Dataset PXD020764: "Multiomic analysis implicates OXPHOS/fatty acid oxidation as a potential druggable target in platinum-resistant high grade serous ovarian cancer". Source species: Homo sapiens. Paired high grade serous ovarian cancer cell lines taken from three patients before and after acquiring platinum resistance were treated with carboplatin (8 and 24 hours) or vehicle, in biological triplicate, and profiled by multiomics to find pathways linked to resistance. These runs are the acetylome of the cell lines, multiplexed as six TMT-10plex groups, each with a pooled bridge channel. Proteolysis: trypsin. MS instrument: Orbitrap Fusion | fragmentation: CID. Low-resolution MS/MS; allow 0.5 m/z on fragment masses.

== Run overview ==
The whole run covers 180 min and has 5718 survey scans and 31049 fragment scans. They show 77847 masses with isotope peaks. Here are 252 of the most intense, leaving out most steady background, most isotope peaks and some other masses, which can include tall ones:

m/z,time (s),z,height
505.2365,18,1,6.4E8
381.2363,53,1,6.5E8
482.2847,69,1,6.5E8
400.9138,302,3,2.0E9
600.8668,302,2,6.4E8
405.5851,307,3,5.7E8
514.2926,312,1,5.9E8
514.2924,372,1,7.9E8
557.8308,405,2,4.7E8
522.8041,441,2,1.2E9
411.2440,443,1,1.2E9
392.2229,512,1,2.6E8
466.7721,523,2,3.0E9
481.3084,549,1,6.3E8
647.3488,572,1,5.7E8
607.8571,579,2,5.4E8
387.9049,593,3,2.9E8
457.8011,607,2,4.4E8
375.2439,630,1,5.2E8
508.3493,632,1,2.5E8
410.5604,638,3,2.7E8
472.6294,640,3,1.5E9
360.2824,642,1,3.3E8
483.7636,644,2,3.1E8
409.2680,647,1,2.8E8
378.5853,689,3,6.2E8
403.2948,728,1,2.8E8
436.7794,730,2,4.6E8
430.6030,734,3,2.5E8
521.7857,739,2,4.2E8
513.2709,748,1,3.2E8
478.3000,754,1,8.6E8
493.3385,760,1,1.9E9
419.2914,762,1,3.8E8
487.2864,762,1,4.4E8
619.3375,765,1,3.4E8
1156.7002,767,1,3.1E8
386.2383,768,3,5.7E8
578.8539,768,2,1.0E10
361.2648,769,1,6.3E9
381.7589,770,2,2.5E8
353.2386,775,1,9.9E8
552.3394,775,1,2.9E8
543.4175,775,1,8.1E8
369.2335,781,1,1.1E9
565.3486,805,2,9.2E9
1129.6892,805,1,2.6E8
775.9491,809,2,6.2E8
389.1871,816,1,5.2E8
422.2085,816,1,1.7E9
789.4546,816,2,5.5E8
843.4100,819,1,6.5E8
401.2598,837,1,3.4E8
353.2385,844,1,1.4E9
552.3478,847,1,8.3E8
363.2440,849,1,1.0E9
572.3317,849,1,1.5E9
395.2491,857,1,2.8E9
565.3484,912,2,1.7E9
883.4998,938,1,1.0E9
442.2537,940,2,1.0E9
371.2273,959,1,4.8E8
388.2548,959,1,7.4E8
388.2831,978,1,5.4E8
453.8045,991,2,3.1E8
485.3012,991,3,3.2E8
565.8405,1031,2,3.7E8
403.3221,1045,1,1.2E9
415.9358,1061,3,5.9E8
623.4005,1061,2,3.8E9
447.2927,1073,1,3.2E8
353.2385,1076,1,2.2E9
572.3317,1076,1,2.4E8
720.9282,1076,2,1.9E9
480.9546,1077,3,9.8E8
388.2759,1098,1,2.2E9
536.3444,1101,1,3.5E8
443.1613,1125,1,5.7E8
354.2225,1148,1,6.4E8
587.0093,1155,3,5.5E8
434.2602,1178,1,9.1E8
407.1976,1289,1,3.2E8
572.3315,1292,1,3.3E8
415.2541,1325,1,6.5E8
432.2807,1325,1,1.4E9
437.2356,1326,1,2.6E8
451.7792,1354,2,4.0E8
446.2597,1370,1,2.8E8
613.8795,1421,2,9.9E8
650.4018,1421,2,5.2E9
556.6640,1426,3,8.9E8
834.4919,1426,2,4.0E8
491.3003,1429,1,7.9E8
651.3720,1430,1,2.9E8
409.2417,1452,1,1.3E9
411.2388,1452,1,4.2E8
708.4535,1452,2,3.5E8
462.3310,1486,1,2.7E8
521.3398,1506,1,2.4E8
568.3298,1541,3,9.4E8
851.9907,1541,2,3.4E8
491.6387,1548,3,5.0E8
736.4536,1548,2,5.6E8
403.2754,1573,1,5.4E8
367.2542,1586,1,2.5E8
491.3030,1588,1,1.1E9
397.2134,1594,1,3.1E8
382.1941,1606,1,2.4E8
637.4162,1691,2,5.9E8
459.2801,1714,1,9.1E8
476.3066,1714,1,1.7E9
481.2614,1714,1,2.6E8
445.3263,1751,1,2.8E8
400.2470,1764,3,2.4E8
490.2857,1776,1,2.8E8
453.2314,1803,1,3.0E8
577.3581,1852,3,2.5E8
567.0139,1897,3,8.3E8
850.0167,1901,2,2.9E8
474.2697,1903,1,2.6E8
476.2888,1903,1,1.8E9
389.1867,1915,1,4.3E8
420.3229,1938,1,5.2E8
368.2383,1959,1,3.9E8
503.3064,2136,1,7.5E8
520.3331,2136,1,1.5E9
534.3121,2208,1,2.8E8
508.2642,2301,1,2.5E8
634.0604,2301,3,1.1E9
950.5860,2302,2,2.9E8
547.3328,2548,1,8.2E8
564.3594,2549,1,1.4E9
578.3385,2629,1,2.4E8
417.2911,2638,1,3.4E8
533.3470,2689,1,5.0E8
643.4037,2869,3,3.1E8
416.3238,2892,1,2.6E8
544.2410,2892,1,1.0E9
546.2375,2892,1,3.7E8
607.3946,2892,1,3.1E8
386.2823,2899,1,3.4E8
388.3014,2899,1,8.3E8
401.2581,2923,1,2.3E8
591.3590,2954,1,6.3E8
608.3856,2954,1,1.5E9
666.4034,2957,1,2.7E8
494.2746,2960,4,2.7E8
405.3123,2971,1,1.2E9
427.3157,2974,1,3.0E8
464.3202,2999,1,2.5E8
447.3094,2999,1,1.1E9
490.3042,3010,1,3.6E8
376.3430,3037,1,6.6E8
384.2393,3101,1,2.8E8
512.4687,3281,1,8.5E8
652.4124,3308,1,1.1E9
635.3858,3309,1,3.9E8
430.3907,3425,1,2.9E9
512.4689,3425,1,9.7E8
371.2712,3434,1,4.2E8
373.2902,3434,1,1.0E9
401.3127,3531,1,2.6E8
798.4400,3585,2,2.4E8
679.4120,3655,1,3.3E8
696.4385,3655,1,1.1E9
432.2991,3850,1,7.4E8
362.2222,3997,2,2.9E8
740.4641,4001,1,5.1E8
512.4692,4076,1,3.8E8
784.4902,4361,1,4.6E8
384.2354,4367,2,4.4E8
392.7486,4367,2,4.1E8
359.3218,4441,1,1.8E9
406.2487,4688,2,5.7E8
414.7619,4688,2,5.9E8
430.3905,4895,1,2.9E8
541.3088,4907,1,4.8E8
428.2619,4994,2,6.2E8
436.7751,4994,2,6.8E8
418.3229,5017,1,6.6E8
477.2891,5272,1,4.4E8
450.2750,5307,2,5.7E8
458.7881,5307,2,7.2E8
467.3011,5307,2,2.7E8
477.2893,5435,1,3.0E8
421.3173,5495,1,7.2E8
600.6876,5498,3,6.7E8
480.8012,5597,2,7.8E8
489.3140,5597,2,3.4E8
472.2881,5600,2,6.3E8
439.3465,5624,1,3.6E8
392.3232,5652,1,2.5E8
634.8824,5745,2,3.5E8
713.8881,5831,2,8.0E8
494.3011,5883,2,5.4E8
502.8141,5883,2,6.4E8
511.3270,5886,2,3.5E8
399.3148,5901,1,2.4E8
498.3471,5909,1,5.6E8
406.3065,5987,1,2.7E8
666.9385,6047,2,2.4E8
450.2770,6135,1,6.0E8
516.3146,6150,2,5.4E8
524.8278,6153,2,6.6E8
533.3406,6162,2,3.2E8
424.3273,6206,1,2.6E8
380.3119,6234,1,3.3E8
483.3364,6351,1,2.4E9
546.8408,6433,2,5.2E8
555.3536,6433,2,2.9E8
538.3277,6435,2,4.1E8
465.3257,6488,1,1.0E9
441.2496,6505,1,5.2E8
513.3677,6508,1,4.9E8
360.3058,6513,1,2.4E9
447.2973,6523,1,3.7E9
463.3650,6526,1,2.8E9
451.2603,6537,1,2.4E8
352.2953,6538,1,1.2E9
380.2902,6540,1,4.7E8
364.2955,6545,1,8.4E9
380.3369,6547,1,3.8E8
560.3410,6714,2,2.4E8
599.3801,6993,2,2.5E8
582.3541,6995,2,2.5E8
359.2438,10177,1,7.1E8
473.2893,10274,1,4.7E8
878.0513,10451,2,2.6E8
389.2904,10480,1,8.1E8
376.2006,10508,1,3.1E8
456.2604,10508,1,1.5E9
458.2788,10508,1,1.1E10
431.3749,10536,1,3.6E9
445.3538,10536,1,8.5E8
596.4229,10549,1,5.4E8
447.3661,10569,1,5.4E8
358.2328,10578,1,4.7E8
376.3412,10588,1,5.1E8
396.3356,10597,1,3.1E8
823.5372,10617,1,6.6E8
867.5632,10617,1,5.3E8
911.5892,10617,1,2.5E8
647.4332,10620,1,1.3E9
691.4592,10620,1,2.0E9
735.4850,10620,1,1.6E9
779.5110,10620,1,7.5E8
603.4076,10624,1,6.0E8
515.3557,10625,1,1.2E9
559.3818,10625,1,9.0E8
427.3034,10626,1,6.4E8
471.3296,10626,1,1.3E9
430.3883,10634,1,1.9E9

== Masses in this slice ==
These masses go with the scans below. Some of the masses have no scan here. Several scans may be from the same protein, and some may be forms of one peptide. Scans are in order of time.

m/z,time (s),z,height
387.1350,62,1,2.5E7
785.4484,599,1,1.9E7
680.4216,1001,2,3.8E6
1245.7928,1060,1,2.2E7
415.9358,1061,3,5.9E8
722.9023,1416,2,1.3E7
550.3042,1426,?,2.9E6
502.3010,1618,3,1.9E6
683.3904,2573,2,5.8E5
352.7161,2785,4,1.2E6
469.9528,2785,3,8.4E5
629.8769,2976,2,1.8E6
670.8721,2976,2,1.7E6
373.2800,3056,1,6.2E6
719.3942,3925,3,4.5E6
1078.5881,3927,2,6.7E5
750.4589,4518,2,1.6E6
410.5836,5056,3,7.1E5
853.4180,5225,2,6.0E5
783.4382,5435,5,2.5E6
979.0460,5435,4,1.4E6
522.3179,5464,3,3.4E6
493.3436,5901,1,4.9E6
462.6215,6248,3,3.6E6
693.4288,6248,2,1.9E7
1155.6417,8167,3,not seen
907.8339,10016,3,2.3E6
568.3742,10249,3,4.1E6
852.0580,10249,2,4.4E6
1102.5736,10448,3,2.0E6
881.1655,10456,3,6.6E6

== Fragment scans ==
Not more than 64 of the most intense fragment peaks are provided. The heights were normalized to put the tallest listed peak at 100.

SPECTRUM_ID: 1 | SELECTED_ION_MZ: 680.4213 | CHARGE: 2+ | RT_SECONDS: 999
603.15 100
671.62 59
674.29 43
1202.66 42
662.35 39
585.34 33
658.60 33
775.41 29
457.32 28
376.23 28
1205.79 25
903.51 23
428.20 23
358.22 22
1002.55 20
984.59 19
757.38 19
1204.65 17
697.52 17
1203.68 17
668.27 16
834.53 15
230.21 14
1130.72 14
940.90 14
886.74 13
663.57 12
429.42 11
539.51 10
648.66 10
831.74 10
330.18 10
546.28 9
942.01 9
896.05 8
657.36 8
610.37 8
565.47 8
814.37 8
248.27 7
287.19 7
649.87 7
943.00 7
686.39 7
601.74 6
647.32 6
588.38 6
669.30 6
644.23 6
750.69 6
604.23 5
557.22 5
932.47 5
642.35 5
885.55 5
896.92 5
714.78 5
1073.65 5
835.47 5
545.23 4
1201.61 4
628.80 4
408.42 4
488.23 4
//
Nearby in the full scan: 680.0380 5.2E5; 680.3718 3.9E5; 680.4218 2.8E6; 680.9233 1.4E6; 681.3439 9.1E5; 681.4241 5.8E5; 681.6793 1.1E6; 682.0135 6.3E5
Suggested sequence: (tmt)-GAVQTAGK(ac)K(tmt) - very strong
Source protein: 28S rRNA (cytosine(4447)-C(5))-methyltransferase (NOP2, P46087)
Matched peaks: {"287.19": "b1", "330.18": "a2", "358.22": "b2", "376.23": "y1", "457.32": "b3", "546.28": "y2", "585.34": "b4", "657.36": "y4-NH3", "668.27": "b5-H2O", "671.62": "prec-H2O++", "674.29": "y4", "686.39": "b5", "757.38": "b6", "775.41": "y5", "814.37": "b7", "885.55": "y6-H2O", "903.51": "y6", "984.59": "b8 or y7-H2O", "1002.55": "y7", "1073.65": "y8"}

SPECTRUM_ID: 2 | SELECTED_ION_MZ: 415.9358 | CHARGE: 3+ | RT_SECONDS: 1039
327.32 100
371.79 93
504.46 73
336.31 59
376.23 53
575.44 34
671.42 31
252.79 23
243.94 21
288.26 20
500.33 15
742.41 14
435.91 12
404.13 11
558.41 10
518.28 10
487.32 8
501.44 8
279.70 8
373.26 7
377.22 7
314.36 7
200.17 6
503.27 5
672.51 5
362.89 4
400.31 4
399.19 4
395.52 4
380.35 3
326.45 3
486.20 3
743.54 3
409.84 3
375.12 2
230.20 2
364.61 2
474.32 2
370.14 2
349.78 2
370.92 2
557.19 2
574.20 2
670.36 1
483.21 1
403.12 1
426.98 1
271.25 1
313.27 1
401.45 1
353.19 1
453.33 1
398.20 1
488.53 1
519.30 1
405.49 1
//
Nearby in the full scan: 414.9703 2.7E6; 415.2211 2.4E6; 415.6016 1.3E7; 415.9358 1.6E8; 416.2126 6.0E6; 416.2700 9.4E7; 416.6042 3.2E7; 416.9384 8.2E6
Suggested sequence: (tmt)-GLTK(ac)AGAK(tmt) - very strong
Source protein: Junctophilin-2 (JPH2, Q9BR39)
Matched peaks: {"252.79": "y3++", "288.26": "y4++", "327.32": "b4-H2O++", "336.31": "b4++", "371.79": "b5++", "373.26": "y5++", "376.23": "y1", "377.22": "y1 isotope", "435.91": "b7++", "487.32": "y3-NH3", "504.46": "y3", "558.41": "y4-NH3", "575.44": "y4", "671.42": "b4", "672.51": "b4 isotope", "742.41": "b5", "743.54": "b5 isotope"}

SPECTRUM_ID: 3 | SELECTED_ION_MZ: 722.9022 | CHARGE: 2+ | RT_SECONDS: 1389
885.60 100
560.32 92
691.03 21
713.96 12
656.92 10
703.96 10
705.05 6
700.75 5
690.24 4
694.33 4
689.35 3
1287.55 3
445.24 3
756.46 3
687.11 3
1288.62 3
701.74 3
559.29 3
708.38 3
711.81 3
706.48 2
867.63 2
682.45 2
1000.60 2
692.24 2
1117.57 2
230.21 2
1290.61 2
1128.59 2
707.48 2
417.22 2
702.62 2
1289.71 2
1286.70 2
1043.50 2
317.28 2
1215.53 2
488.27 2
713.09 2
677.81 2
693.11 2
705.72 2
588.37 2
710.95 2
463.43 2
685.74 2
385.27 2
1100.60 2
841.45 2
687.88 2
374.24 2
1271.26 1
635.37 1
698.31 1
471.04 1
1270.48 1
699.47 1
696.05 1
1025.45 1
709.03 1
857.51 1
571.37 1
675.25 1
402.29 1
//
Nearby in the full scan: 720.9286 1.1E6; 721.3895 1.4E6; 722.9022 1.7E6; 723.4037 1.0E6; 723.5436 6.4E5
Suggested sequence: (tmt)-SGADPVTSVGK(ac)R - very strong
Source protein: Transcription factor IIIB 90 kDa subunit (BRF1, Q92994)
Matched peaks: {"402.29": "y3", "417.22": "a3", "445.24": "b3", "560.32": "b4", "689.35": "y6", "713.96": "prec-H2O++", "756.46": "b6", "857.51": "b7", "867.63": "y8-H2O", "885.60": "y8", "1000.60": "y9", "1128.59": "y11"}

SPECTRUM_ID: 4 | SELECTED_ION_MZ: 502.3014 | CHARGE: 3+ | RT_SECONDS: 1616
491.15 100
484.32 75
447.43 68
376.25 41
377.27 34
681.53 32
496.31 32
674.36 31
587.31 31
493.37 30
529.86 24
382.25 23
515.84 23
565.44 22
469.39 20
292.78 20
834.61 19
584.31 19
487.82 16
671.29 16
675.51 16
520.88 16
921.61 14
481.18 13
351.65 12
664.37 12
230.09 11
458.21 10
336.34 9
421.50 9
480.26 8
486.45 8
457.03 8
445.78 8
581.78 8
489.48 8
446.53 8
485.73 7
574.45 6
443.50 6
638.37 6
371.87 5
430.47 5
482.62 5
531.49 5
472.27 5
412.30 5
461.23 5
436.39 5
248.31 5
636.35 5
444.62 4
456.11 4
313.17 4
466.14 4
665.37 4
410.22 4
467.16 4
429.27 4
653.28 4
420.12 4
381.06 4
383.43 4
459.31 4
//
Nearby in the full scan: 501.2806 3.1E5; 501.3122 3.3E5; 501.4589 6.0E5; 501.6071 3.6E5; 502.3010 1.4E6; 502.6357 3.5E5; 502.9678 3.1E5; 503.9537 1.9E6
Suggested sequence: (tmt)-ITGYK(ac)SHAK(tmt) - very strong
Source protein: RNA cytosine C(5)-methyltransferase NSUN2 (NSUN2, Q08J23)
Matched peaks: {"292.78": "y3++", "336.34": "y4++", "376.25": "y1", "421.50": "y5++", "447.43": "y2", "496.31": "prec-H2O+++", "520.88": "b7-H2O++", "529.86": "b7++", "531.49": "y7++", "565.44": "b8++", "581.78": "y8++", "584.31": "y3", "664.37": "b4", "665.37": "b4 isotope", "671.29": "y4", "834.61": "b5", "921.61": "b6"}

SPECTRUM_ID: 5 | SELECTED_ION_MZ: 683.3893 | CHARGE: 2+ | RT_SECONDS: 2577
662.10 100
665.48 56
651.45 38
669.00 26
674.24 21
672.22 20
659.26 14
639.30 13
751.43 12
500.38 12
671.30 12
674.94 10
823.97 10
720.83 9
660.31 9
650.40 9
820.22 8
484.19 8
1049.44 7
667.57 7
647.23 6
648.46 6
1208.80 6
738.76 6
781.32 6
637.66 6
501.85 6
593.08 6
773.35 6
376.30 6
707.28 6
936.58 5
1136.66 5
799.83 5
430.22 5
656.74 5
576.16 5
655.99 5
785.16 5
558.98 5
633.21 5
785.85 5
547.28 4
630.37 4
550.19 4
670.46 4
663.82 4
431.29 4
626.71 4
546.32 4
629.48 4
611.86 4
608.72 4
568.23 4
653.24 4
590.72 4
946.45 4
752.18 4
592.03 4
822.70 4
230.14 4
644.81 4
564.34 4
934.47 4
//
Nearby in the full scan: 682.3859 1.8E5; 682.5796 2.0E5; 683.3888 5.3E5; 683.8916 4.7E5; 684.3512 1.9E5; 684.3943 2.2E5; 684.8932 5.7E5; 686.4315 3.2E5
Suggested sequence: (tmt)-SLYNLGGSK(ac)R - strong
Source protein: Keratin, type II cytoskeletal 5 (KRT5, P13647) (or a close relative), a common contaminant
Matched peaks: {"430.22": "b2", "546.32": "y5", "659.26": "y6", "674.24": "prec-H2O++", "707.28": "b4", "773.35": "y7", "820.22": "b5", "934.47": "b7", "1049.44": "y9"}

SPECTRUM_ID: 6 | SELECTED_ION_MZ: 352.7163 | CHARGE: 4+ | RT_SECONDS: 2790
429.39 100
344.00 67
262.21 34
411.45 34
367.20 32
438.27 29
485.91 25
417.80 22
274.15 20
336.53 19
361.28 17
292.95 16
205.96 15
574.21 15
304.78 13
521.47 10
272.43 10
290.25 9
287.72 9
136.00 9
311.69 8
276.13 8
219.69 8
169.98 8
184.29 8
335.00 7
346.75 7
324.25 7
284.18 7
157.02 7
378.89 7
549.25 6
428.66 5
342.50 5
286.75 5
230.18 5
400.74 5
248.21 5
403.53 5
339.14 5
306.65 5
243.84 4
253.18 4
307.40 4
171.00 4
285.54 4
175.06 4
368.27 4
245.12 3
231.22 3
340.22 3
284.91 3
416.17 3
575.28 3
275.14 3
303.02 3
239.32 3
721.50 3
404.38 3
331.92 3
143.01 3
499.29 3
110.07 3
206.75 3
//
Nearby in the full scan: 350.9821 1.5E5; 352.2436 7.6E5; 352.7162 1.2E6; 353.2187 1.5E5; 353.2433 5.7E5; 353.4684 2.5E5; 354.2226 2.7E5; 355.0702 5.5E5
Suggested sequence: (tmt)-HALGLLYHVR - very strong
Source protein: Coatomer subunit gamma-1 (COPG1, Q9Y678)
Matched peaks: {"110.07": "imm H", "136.00": "imm Y", "175.06": "y1", "274.15": "y2", "276.13": "b3++", "287.72": "y4++", "304.78": "b4++", "344.00": "y5++", "361.28": "b5++", "367.20": "b1", "368.27": "b1 isotope", "400.74": "y6++", "417.80": "b6++", "429.39": "y7++", "438.27": "b2", "485.91": "y8++", "499.29": "b7++", "521.47": "y9++", "574.21": "y4", "575.28": "y4 isotope", "721.50": "b5"}

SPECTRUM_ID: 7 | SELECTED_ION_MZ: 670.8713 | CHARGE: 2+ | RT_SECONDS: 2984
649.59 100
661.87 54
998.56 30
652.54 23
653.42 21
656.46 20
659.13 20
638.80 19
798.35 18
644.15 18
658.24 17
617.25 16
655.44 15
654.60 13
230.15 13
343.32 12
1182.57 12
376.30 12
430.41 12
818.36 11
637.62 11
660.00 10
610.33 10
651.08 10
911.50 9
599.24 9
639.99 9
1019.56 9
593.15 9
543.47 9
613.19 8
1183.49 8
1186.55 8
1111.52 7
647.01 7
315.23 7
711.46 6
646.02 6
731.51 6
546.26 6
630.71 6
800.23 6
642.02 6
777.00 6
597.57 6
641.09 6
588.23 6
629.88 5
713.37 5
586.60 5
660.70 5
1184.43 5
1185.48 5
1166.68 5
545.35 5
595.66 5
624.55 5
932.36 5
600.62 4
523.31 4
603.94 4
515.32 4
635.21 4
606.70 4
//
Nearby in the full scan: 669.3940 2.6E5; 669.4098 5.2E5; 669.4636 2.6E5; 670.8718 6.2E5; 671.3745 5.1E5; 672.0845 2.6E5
Suggested sequence: (tmt)-ISISTSGGSFR - very strong
Source protein: Keratin, type II cytoskeletal 5 (KRT5, P13647) (or a close relative), a common contaminant
Matched peaks: {"315.23": "a1", "343.32": "b1", "430.41": "b2", "515.32": "a3", "523.31": "y5", "543.47": "b3", "610.33": "y6", "661.87": "prec-H2O++", "711.46": "y7", "731.51": "b5", "798.35": "y8", "911.50": "y9", "998.56": "y10", "1019.56": "b9", "1166.68": "b10"}

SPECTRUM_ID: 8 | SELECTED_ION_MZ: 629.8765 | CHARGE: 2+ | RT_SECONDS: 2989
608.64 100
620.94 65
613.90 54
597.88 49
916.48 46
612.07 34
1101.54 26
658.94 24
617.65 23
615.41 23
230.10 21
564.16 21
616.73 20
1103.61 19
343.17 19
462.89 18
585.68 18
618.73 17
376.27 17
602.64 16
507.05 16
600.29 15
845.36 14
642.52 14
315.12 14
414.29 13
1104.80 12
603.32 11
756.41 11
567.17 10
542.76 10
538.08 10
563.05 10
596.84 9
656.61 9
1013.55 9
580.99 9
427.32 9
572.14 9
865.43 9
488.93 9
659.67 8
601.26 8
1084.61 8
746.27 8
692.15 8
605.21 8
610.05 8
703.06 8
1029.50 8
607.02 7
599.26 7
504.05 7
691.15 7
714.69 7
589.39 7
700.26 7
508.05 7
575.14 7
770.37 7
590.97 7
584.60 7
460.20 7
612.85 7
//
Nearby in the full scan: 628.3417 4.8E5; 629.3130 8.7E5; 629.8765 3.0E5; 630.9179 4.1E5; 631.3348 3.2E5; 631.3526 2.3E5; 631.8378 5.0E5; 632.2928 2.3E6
Suggested sequence: (tmt)-IAWK(ac)TAAAR - very strong
Source protein: Histone-lysine N-methyltransferase NSD3 (NSD3, Q9BZ95)
Matched peaks: {"315.12": "a1", "343.17": "b1", "414.29": "b2", "542.76": "b8++", "600.29": "b3", "620.94": "prec-H2O++", "770.37": "b4", "845.36": "y7", "916.48": "y8", "1013.55": "b7", "1084.61": "b8"}

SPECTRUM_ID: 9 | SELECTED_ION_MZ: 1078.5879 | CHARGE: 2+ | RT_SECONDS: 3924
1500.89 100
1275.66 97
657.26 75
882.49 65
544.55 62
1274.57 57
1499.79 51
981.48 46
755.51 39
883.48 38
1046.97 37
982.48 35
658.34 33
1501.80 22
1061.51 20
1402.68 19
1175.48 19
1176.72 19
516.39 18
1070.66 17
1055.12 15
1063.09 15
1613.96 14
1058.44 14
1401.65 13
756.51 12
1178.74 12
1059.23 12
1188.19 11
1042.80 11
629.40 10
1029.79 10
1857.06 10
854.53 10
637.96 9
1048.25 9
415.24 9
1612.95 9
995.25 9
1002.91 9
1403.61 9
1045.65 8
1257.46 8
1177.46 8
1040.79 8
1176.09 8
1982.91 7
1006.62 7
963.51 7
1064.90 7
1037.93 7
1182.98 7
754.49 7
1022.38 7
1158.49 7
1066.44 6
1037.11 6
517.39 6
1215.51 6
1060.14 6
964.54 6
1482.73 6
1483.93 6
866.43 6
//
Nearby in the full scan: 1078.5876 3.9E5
Suggested sequence: (tmt)-ANELPQPPVPEPANAGK(ac)R - very strong
Source protein: General transcription factor II-I (GTF2I, P78347)
Matched peaks: {"415.24": "b2", "516.39": "a3", "544.55": "b3", "629.40": "a4", "637.96": "y12++", "657.26": "b4", "754.49": "b5", "755.51": "y7", "756.51": "y7 isotope", "854.53": "a6", "866.43": "y8-H2O", "882.49": "b6", "883.48": "b6 isotope", "963.51": "y9-H2O", "981.48": "y9", "982.48": "y9 isotope", "1058.44": "b8-H2O", "1158.49": "b9-NH3", "1175.48": "b9", "1177.46": "y11", "1257.46": "y12-NH3", "1274.57": "y12", "1401.65": "b11", "1402.68": "y13", "1403.61": "y13 isotope", "1482.73": "y14-NH3", "1483.93": "y14-NH3 isotope", "1499.79": "y14", "1612.95": "y15"}

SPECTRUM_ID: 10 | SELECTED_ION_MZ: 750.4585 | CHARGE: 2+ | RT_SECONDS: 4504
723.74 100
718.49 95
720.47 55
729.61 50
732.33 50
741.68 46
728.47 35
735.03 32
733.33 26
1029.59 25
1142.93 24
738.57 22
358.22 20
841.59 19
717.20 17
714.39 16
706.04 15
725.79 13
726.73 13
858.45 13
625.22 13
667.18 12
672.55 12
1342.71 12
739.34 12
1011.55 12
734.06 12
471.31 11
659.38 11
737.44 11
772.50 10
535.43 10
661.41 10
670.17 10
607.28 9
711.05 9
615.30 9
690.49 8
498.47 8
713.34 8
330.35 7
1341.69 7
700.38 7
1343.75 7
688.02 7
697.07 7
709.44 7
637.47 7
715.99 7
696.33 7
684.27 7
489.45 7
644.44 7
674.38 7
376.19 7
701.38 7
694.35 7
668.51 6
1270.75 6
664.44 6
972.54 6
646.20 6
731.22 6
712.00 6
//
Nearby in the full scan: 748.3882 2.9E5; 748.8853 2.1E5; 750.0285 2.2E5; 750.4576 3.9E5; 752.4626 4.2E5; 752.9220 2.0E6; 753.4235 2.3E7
Suggested sequence: (tmt)-QLGSILK(ac)TNVR - very strong
Source protein: Exportin-1 (XPO1, O14980)
Matched peaks: {"358.22": "b1", "471.31": "b2", "489.45": "y4", "615.30": "b4", "659.38": "y5", "700.38": "a5", "728.47": "b5", "741.68": "prec-H2O++", "772.50": "y6", "841.59": "b6", "972.54": "y8", "1011.55": "b7 or y9-H2O", "1029.59": "y9"}

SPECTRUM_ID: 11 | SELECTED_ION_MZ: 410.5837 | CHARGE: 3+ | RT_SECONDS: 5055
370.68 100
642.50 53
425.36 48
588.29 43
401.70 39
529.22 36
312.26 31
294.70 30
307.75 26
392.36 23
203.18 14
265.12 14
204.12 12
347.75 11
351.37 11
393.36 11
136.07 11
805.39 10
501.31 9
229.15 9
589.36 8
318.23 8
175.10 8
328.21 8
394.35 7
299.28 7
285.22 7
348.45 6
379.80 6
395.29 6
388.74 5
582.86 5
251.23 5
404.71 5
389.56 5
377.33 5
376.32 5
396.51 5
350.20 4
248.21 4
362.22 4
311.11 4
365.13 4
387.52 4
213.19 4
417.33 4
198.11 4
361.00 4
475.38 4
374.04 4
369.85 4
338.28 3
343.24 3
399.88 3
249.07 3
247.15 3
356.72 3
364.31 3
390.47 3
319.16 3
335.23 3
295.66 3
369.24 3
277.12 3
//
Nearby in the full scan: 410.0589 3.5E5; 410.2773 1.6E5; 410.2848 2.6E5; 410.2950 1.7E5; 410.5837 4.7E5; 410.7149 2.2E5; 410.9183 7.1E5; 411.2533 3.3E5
Suggested sequence: (tmt)-LWIYLHR - very strong
Source protein: Nuclear factor related to kappa-B-binding protein (NFRKB, Q6P4R8)
Matched peaks: {"136.07": "imm Y", "175.10": "y1", "265.12": "b2++", "294.70": "y4++", "312.26": "y2", "343.24": "b1", "351.37": "y5++", "425.36": "y3", "501.31": "a2", "529.22": "b2", "588.29": "y4", "589.36": "y4 isotope", "642.50": "b3", "805.39": "b4"}

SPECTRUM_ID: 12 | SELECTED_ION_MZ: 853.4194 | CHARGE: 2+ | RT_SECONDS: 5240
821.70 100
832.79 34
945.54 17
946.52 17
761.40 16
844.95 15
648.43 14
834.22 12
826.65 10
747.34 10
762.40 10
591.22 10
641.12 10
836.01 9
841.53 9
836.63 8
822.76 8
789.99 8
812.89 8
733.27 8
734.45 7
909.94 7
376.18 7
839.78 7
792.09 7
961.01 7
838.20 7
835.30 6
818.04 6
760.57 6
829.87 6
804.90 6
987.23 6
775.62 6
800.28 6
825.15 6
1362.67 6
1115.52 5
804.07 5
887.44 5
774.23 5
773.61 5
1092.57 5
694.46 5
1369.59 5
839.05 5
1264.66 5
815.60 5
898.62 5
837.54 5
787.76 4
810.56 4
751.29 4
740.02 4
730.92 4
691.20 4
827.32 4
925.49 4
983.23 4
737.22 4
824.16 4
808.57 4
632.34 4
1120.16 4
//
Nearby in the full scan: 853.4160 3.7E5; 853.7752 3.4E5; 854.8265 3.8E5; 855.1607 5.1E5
Suggested sequence: no reliable match

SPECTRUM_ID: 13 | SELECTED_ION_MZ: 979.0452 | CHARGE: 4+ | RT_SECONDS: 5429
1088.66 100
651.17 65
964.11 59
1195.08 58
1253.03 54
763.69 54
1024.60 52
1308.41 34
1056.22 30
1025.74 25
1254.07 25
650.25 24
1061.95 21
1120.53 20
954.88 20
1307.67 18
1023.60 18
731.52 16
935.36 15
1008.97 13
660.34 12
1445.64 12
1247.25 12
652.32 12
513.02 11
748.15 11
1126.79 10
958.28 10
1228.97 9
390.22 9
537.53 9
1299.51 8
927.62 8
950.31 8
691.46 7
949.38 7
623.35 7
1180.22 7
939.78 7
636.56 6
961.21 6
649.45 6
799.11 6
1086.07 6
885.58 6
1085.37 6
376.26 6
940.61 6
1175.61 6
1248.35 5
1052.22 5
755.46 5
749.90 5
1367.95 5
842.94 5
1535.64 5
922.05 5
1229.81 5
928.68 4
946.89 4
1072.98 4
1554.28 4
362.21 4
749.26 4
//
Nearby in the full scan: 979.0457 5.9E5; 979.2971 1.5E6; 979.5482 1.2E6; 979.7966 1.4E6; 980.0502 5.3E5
Suggested sequence: (tmt)-C(cam)FNPPPK(tmt)PEPFQFGQSSQK(tmt)PPVAGGK(ac)K(tmt) - very strong
Source protein: Phosphorylated adapter RNA export protein (PHAX, Q9H814)
Matched peaks: {"362.21": "a1", "376.26": "y1", "390.22": "b1", "513.02": "y8++", "623.35": "a3", "650.25": "b7++", "651.17": "b3", "652.32": "b3 isotope", "660.34": "y4", "691.46": "y9++", "731.52": "y5", "748.15": "b4", "749.26": "b4 isotope", "755.46": "y10++", "763.69": "b9++", "799.11": "y11++", "885.58": "b11++", "927.62": "y7", "928.68": "y7 isotope", "935.36": "y14++", "949.38": "b12++", "964.11": "b19+++", "1008.97": "y15++", "1024.60": "y8", "1025.74": "y8 isotope", "1056.22": "y23+++", "1061.95": "b22+++", "1088.66": "y24+++", "1195.08": "y18++", "1299.51": "b7 or y20-NH3++", "1307.67": "y20++", "1445.64": "b19++"}

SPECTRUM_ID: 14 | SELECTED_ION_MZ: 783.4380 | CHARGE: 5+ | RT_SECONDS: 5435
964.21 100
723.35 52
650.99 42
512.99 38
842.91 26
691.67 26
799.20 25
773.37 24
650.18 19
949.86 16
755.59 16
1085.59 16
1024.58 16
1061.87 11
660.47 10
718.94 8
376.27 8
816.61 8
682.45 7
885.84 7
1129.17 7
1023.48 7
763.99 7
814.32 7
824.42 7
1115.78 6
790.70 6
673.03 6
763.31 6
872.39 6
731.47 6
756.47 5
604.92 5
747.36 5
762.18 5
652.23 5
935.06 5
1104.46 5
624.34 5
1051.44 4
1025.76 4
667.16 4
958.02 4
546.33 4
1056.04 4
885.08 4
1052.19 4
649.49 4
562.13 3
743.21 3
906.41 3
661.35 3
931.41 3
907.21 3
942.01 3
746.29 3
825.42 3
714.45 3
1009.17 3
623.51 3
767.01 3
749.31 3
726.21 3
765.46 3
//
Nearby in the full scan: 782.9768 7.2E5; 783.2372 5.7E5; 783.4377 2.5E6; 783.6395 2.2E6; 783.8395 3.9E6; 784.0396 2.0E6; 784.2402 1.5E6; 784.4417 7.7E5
The same neutral mass as scan 13, in a different charge state and at about the same time. The peaks in common include scan 13's y4, y5, y8, y8++, y9++, y10++, y11++ and y14++.
Suggested sequence: (tmt)-C(cam)FNPPPK(tmt)PEPFQFGQSSQK(tmt)PPVAGGK(ac)K(tmt) - very strong
Source protein: Phosphorylated adapter RNA export protein (PHAX, Q9H814)
Matched peaks: {"376.27": "y1", "512.99": "y8++", "546.33": "y2", "650.18": "b7++", "660.47": "y4", "661.35": "y4 isotope", "691.67": "y9++", "731.47": "y5", "755.59": "y10++", "799.20": "y11++", "842.91": "y12++", "935.06": "y14++", "949.86": "b12++", "964.21": "b19+++", "1024.58": "y8", "1025.76": "y8 isotope", "1061.87": "b22+++", "1085.59": "b23+++"}

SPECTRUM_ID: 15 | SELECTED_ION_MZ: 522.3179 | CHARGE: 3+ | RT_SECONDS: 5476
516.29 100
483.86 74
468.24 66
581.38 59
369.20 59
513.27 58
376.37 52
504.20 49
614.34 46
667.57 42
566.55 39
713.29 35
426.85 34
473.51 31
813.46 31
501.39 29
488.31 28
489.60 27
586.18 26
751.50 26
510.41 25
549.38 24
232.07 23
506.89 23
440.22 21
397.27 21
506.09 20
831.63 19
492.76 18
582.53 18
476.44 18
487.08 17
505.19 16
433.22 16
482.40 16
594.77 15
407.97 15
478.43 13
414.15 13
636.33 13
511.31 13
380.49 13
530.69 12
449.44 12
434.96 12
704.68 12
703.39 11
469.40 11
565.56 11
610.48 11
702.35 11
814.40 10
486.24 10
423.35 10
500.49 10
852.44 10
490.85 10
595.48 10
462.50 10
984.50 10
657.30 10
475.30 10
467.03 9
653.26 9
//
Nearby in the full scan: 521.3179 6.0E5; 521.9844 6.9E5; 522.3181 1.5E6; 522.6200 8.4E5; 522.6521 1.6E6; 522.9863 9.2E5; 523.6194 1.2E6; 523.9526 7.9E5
Suggested sequence: (tmt)-LAAEVTK(ac)LVHGR - very strong
Source protein: Tyrosine--tRNA ligase, mitochondrial (YARS2, Q9Y2Z4)
Matched peaks: {"232.07": "y2", "369.20": "y3", "376.37": "y6++", "407.97": "b6++", "426.85": "y7++", "468.24": "y4", "469.40": "y4 isotope", "476.44": "y8++", "483.86": "b7-H2O++", "492.76": "b7++", "516.29": "prec-H2O+++", "549.38": "b8++", "581.38": "y5", "582.53": "y5 isotope", "614.34": "b4", "667.57": "b10++", "713.29": "b5", "751.50": "y6", "852.44": "y7", "984.50": "b7"}

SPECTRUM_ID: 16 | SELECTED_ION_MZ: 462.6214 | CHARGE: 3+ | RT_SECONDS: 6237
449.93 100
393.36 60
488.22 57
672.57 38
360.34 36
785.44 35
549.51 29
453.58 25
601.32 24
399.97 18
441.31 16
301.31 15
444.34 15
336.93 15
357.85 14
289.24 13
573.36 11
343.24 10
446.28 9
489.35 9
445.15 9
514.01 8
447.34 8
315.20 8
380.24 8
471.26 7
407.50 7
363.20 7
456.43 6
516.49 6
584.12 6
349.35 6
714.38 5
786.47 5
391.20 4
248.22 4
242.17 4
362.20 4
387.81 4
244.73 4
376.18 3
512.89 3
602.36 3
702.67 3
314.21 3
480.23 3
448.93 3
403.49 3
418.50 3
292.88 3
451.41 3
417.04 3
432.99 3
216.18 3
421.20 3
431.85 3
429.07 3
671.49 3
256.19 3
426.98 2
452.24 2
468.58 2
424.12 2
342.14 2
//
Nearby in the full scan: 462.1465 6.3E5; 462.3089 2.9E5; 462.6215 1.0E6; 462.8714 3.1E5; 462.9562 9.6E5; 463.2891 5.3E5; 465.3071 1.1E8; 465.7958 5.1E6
Suggested sequence: (tmt)-MLVVLLQANR - strong
Source protein: Annexin A5 (ANXA5, P08758)
Matched peaks: {"289.24": "y2", "301.31": "y5++", "336.93": "b4++", "343.24": "y3-NH3", "357.85": "y6++", "360.34": "y3", "393.36": "b5++", "446.28": "a2", "449.93": "b6++", "488.22": "y4", "489.35": "y4 isotope", "514.01": "b7++", "549.51": "b8++", "573.36": "b3", "601.32": "y5", "602.36": "y5 isotope", "672.57": "b4", "714.38": "y6", "785.44": "b5", "786.47": "b5 isotope"}

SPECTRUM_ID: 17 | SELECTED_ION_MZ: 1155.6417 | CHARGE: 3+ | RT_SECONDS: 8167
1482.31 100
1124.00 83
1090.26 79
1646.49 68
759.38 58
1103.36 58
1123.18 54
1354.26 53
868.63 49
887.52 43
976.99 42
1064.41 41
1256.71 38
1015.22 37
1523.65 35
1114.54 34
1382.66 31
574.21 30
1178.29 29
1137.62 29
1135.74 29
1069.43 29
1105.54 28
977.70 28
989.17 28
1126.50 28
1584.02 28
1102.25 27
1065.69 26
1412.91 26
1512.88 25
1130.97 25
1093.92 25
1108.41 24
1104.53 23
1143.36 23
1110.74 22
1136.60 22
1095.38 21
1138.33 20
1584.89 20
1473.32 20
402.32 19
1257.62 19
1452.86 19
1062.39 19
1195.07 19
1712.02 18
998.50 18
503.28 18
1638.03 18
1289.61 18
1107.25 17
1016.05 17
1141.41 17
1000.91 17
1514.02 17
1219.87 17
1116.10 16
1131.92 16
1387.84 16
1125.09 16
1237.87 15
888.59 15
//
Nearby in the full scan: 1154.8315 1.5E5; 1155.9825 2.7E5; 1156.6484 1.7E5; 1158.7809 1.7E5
Suggested sequence: (tmt)-LIAGNK(ac)PVSFLTAQQLQQLQQQGQATQVR - very strong
Source protein: Nuclear factor related to kappa-B-binding protein (NFRKB, Q6P4R8)
Matched peaks: {"402.32": "y3", "503.28": "y4", "574.21": "y5", "759.38": "y7", "868.63": "b6", "887.52": "y8", "888.59": "y8 isotope", "976.99": "y17++ or b16++", "1015.22": "y9", "1016.05": "y9 isotope", "1064.41": "b8", "1105.54": "b18++", "1126.50": "y10-NH3", "1143.36": "y10", "1256.71": "y11", "1257.62": "y11 isotope", "1289.61": "b21++", "1354.26": "b22++", "1382.66": "b23++", "1482.31": "b25++", "1512.88": "b12 or y13", "1584.02": "b13", "1584.89": "b13 isotope", "1712.02": "b14"}

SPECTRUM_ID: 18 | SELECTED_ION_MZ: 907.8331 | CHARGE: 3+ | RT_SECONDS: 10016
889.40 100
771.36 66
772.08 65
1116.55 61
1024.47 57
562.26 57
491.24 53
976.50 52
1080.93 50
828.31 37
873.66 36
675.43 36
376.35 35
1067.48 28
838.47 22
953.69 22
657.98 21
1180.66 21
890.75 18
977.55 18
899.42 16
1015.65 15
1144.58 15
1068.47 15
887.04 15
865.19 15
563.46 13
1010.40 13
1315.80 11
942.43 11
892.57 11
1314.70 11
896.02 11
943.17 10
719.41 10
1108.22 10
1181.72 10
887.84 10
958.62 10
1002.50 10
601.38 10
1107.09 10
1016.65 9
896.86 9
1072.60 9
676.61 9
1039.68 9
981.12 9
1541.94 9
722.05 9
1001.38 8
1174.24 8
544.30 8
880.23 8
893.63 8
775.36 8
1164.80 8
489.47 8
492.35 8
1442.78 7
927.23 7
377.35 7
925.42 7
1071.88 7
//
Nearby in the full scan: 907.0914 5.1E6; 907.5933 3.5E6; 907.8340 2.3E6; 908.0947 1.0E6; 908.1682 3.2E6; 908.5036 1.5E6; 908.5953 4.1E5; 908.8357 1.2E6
Suggested sequence: (tmt)-GFGDLK(ac)SPAGLQVLNDYLADK(tmt) - very strong
Source protein: Elongation factor 1-beta (EEF1B2, P24534)
Matched peaks: {"376.35": "y1", "377.35": "y1 isotope", "491.24": "y2 or b3", "544.30": "y3-H2O", "562.26": "y3", "601.38": "b10++", "657.98": "b11++", "675.43": "y4", "676.61": "y4 isotope", "719.41": "b5", "722.05": "b12++", "771.36": "b13++", "828.31": "b14++", "838.47": "y5", "873.66": "y14++", "889.40": "b6", "942.43": "b16++", "976.50": "b7", "977.55": "b7 isotope", "1002.50": "y16++", "1024.47": "b17++", "1067.48": "y7", "1068.47": "y7 isotope", "1080.93": "b18++", "1107.09": "b19-H2O++ or y18-H2O++", "1116.55": "y18++ or b19++", "1144.58": "b9 or y19++", "1164.80": "b20-H2O++", "1180.66": "y8", "1181.72": "y8 isotope", "1314.70": "b11", "1442.78": "b12", "1541.94": "b13"}

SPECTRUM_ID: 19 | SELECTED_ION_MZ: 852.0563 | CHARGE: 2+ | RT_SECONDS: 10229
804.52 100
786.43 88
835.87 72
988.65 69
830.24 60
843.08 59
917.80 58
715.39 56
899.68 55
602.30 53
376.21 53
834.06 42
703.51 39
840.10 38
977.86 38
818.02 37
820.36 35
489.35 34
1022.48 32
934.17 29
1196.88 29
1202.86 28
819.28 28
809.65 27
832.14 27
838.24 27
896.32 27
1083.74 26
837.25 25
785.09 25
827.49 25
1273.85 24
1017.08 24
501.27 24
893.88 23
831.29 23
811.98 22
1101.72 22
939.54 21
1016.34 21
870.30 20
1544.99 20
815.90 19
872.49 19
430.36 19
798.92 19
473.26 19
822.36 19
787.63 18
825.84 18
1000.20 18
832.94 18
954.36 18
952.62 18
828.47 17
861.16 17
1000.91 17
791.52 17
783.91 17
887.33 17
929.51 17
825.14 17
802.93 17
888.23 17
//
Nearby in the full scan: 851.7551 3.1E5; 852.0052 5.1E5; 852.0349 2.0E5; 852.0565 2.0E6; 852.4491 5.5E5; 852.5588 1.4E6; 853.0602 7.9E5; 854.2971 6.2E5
Suggested sequence: (tmt)-SIATLAITTLLK(tmt) - very strong
Source protein: Coatomer subunit gamma-1 (COPG1, Q9Y678) (or a close relative)
Matched peaks: {"376.21": "y1", "430.36": "b2", "473.26": "a3", "489.35": "y2", "501.27": "b3", "602.30": "b4 or y3", "703.51": "y4", "715.39": "b5", "786.43": "b6", "787.63": "b6 isotope", "804.52": "y5", "843.08": "prec-H2O++", "899.68": "b7", "917.80": "y6", "988.65": "y7", "1083.74": "y8-H2O or b9-H2O", "1101.72": "y8", "1202.86": "y9", "1273.85": "y10"}

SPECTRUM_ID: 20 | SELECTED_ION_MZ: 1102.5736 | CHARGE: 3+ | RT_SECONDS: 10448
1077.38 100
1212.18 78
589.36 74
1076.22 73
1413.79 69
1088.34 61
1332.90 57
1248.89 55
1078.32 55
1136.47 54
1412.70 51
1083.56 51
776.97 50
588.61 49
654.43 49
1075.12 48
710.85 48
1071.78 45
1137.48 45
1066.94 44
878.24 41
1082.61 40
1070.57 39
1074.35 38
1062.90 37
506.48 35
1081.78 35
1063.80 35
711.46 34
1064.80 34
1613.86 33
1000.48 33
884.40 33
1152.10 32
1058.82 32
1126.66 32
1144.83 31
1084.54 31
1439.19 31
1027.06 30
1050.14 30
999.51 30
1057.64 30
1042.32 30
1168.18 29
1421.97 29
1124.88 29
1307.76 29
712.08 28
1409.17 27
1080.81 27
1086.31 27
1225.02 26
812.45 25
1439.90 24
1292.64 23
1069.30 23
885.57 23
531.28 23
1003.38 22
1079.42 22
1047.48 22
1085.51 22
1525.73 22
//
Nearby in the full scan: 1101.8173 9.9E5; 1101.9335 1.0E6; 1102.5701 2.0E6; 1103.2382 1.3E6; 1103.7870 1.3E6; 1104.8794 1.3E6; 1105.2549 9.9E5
Suggested sequence: (tmt)-SVDVTNTTFLLMAASIYLHDQNPDAALR - strong
Source protein: Coatomer subunit epsilon (COPE, O14579)
Matched peaks: {"531.28": "b3", "878.24": "y16++", "884.40": "y8", "885.57": "y8 isotope", "999.51": "y9", "1000.48": "y18++", "1047.48": "b8", "1136.47": "y10", "1137.48": "y10 isotope", "1307.76": "b10", "1332.90": "b22++", "1412.70": "y12", "1439.19": "b24++", "1525.73": "y13"}

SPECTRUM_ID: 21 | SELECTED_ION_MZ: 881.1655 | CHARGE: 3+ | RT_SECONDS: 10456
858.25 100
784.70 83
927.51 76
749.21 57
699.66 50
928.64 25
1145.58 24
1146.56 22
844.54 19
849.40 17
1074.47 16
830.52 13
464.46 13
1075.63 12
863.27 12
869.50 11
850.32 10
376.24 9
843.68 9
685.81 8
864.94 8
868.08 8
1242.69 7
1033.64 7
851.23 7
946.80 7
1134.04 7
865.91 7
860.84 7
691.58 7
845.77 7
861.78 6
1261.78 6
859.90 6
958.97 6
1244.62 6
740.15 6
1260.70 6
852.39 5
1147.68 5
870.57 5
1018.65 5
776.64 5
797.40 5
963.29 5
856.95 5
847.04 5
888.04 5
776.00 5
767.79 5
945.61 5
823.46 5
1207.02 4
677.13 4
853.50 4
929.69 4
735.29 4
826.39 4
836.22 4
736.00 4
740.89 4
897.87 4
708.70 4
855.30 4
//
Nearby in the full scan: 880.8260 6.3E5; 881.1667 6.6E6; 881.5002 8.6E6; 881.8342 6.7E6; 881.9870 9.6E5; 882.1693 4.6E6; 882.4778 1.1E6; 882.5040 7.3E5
Suggested sequence: (tmt)-PLFFDLALNHVAFPPLEDK(tmt) - very strong
Source protein: Signal recognition particle subunit SRP68 (SRP68, Q9UHB9)
Matched peaks: {"376.24": "y1", "464.46": "y6++", "685.81": "y16+++", "691.58": "y10++", "699.66": "b10++", "749.21": "b11++", "784.70": "b12++", "830.52": "y5", "849.40": "b5", "850.32": "b5 isotope", "858.25": "b13++", "927.51": "y6", "928.64": "y6 isotope", "1033.64": "b7", "1074.47": "y7", "1075.63": "y7 isotope", "1145.58": "y8", "1242.69": "b9-H2O", "1244.62": "y9", "1260.70": "b9"}

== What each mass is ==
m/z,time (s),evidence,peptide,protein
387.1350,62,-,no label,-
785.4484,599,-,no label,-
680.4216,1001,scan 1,(tmt)-GAVQTAGK(ac)K(tmt),NOP2
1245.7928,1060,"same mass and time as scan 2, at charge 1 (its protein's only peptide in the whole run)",(tmt)-GLTK(ac)AGAK(tmt),JPH2 (rests on one peptide)
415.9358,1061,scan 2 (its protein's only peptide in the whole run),(tmt)-GLTK(ac)AGAK(tmt),JPH2 (rests on one peptide)
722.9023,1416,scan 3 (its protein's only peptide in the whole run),(tmt)-SGADPVTSVGK(ac)R,BRF1 (rests on one peptide)
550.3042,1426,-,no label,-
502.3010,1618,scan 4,(tmt)-ITGYK(ac)SHAK(tmt),NSUN2
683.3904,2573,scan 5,(tmt)-SLYNLGGSK(ac)R,"KRT5 (or a close relative), a contaminant"
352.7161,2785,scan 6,(tmt)-HALGLLYHVR,COPG1
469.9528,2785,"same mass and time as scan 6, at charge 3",(tmt)-HALGLLYHVR,COPG1
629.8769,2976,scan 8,(tmt)-IAWK(ac)TAAAR,NSD3
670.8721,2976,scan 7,(tmt)-ISISTSGGSFR,"KRT5 (or a close relative), a contaminant"
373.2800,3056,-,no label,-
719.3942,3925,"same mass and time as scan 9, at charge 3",(tmt)-ANELPQPPVPEPANAGK(ac)R,GTF2I
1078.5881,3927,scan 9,(tmt)-ANELPQPPVPEPANAGK(ac)R,GTF2I
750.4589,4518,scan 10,(tmt)-QLGSILK(ac)TNVR,XPO1
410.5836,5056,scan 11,(tmt)-LWIYLHR,NFRKB
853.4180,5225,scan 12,no label,-
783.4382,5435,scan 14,(tmt)-C(cam)FNPPPK(tmt)PEPFQFGQSSQK(tmt)PPVAGGK(ac)K(tmt),PHAX
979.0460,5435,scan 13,(tmt)-C(cam)FNPPPK(tmt)PEPFQFGQSSQK(tmt)PPVAGGK(ac)K(tmt),PHAX
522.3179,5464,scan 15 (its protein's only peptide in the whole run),(tmt)-LAAEVTK(ac)LVHGR,YARS2 (rests on one peptide)
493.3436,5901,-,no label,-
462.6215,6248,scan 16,(tmt)-MLVVLLQANR,ANXA5
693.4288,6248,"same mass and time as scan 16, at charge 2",(tmt)-MLVVLLQANR,ANXA5
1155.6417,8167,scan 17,(tmt)-LIAGNK(ac)PVSFLTAQQLQQLQQQGQATQVR,NFRKB
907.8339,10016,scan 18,(tmt)-GFGDLK(ac)SPAGLQVLNDYLADK(tmt),EEF1B2
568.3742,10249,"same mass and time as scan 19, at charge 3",(tmt)-SIATLAITTLLK(tmt),COPG1 (or a close relative)
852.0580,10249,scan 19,(tmt)-SIATLAITTLLK(tmt),COPG1 (or a close relative)
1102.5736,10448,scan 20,(tmt)-SVDVTNTTFLLMAASIYLHDQNPDAALR,COPE
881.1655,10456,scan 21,(tmt)-PLFFDLALNHVAFPPLEDK(tmt),SRP68

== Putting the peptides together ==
- Scans 5 and 7: 2 peptides of Keratin, type II cytoskeletal 5 (KRT5, P13647), a common contaminant. These scans cover residues 64-84 of its 590 residues.
- Scans 6 and 19: 2 peptides of Coatomer subunit gamma-1 (COPG1, Q9Y678). These scans cover residues 195-204 and 339-350 of its 874 residues. 1 of the peptides could also come from a close relative.
- Scans 11 and 17: 2 peptides of Nuclear factor related to kappa-B-binding protein (NFRKB, Q6P4R8). These scans cover residues 646-652 and 1232-1260 of its 1299 residues.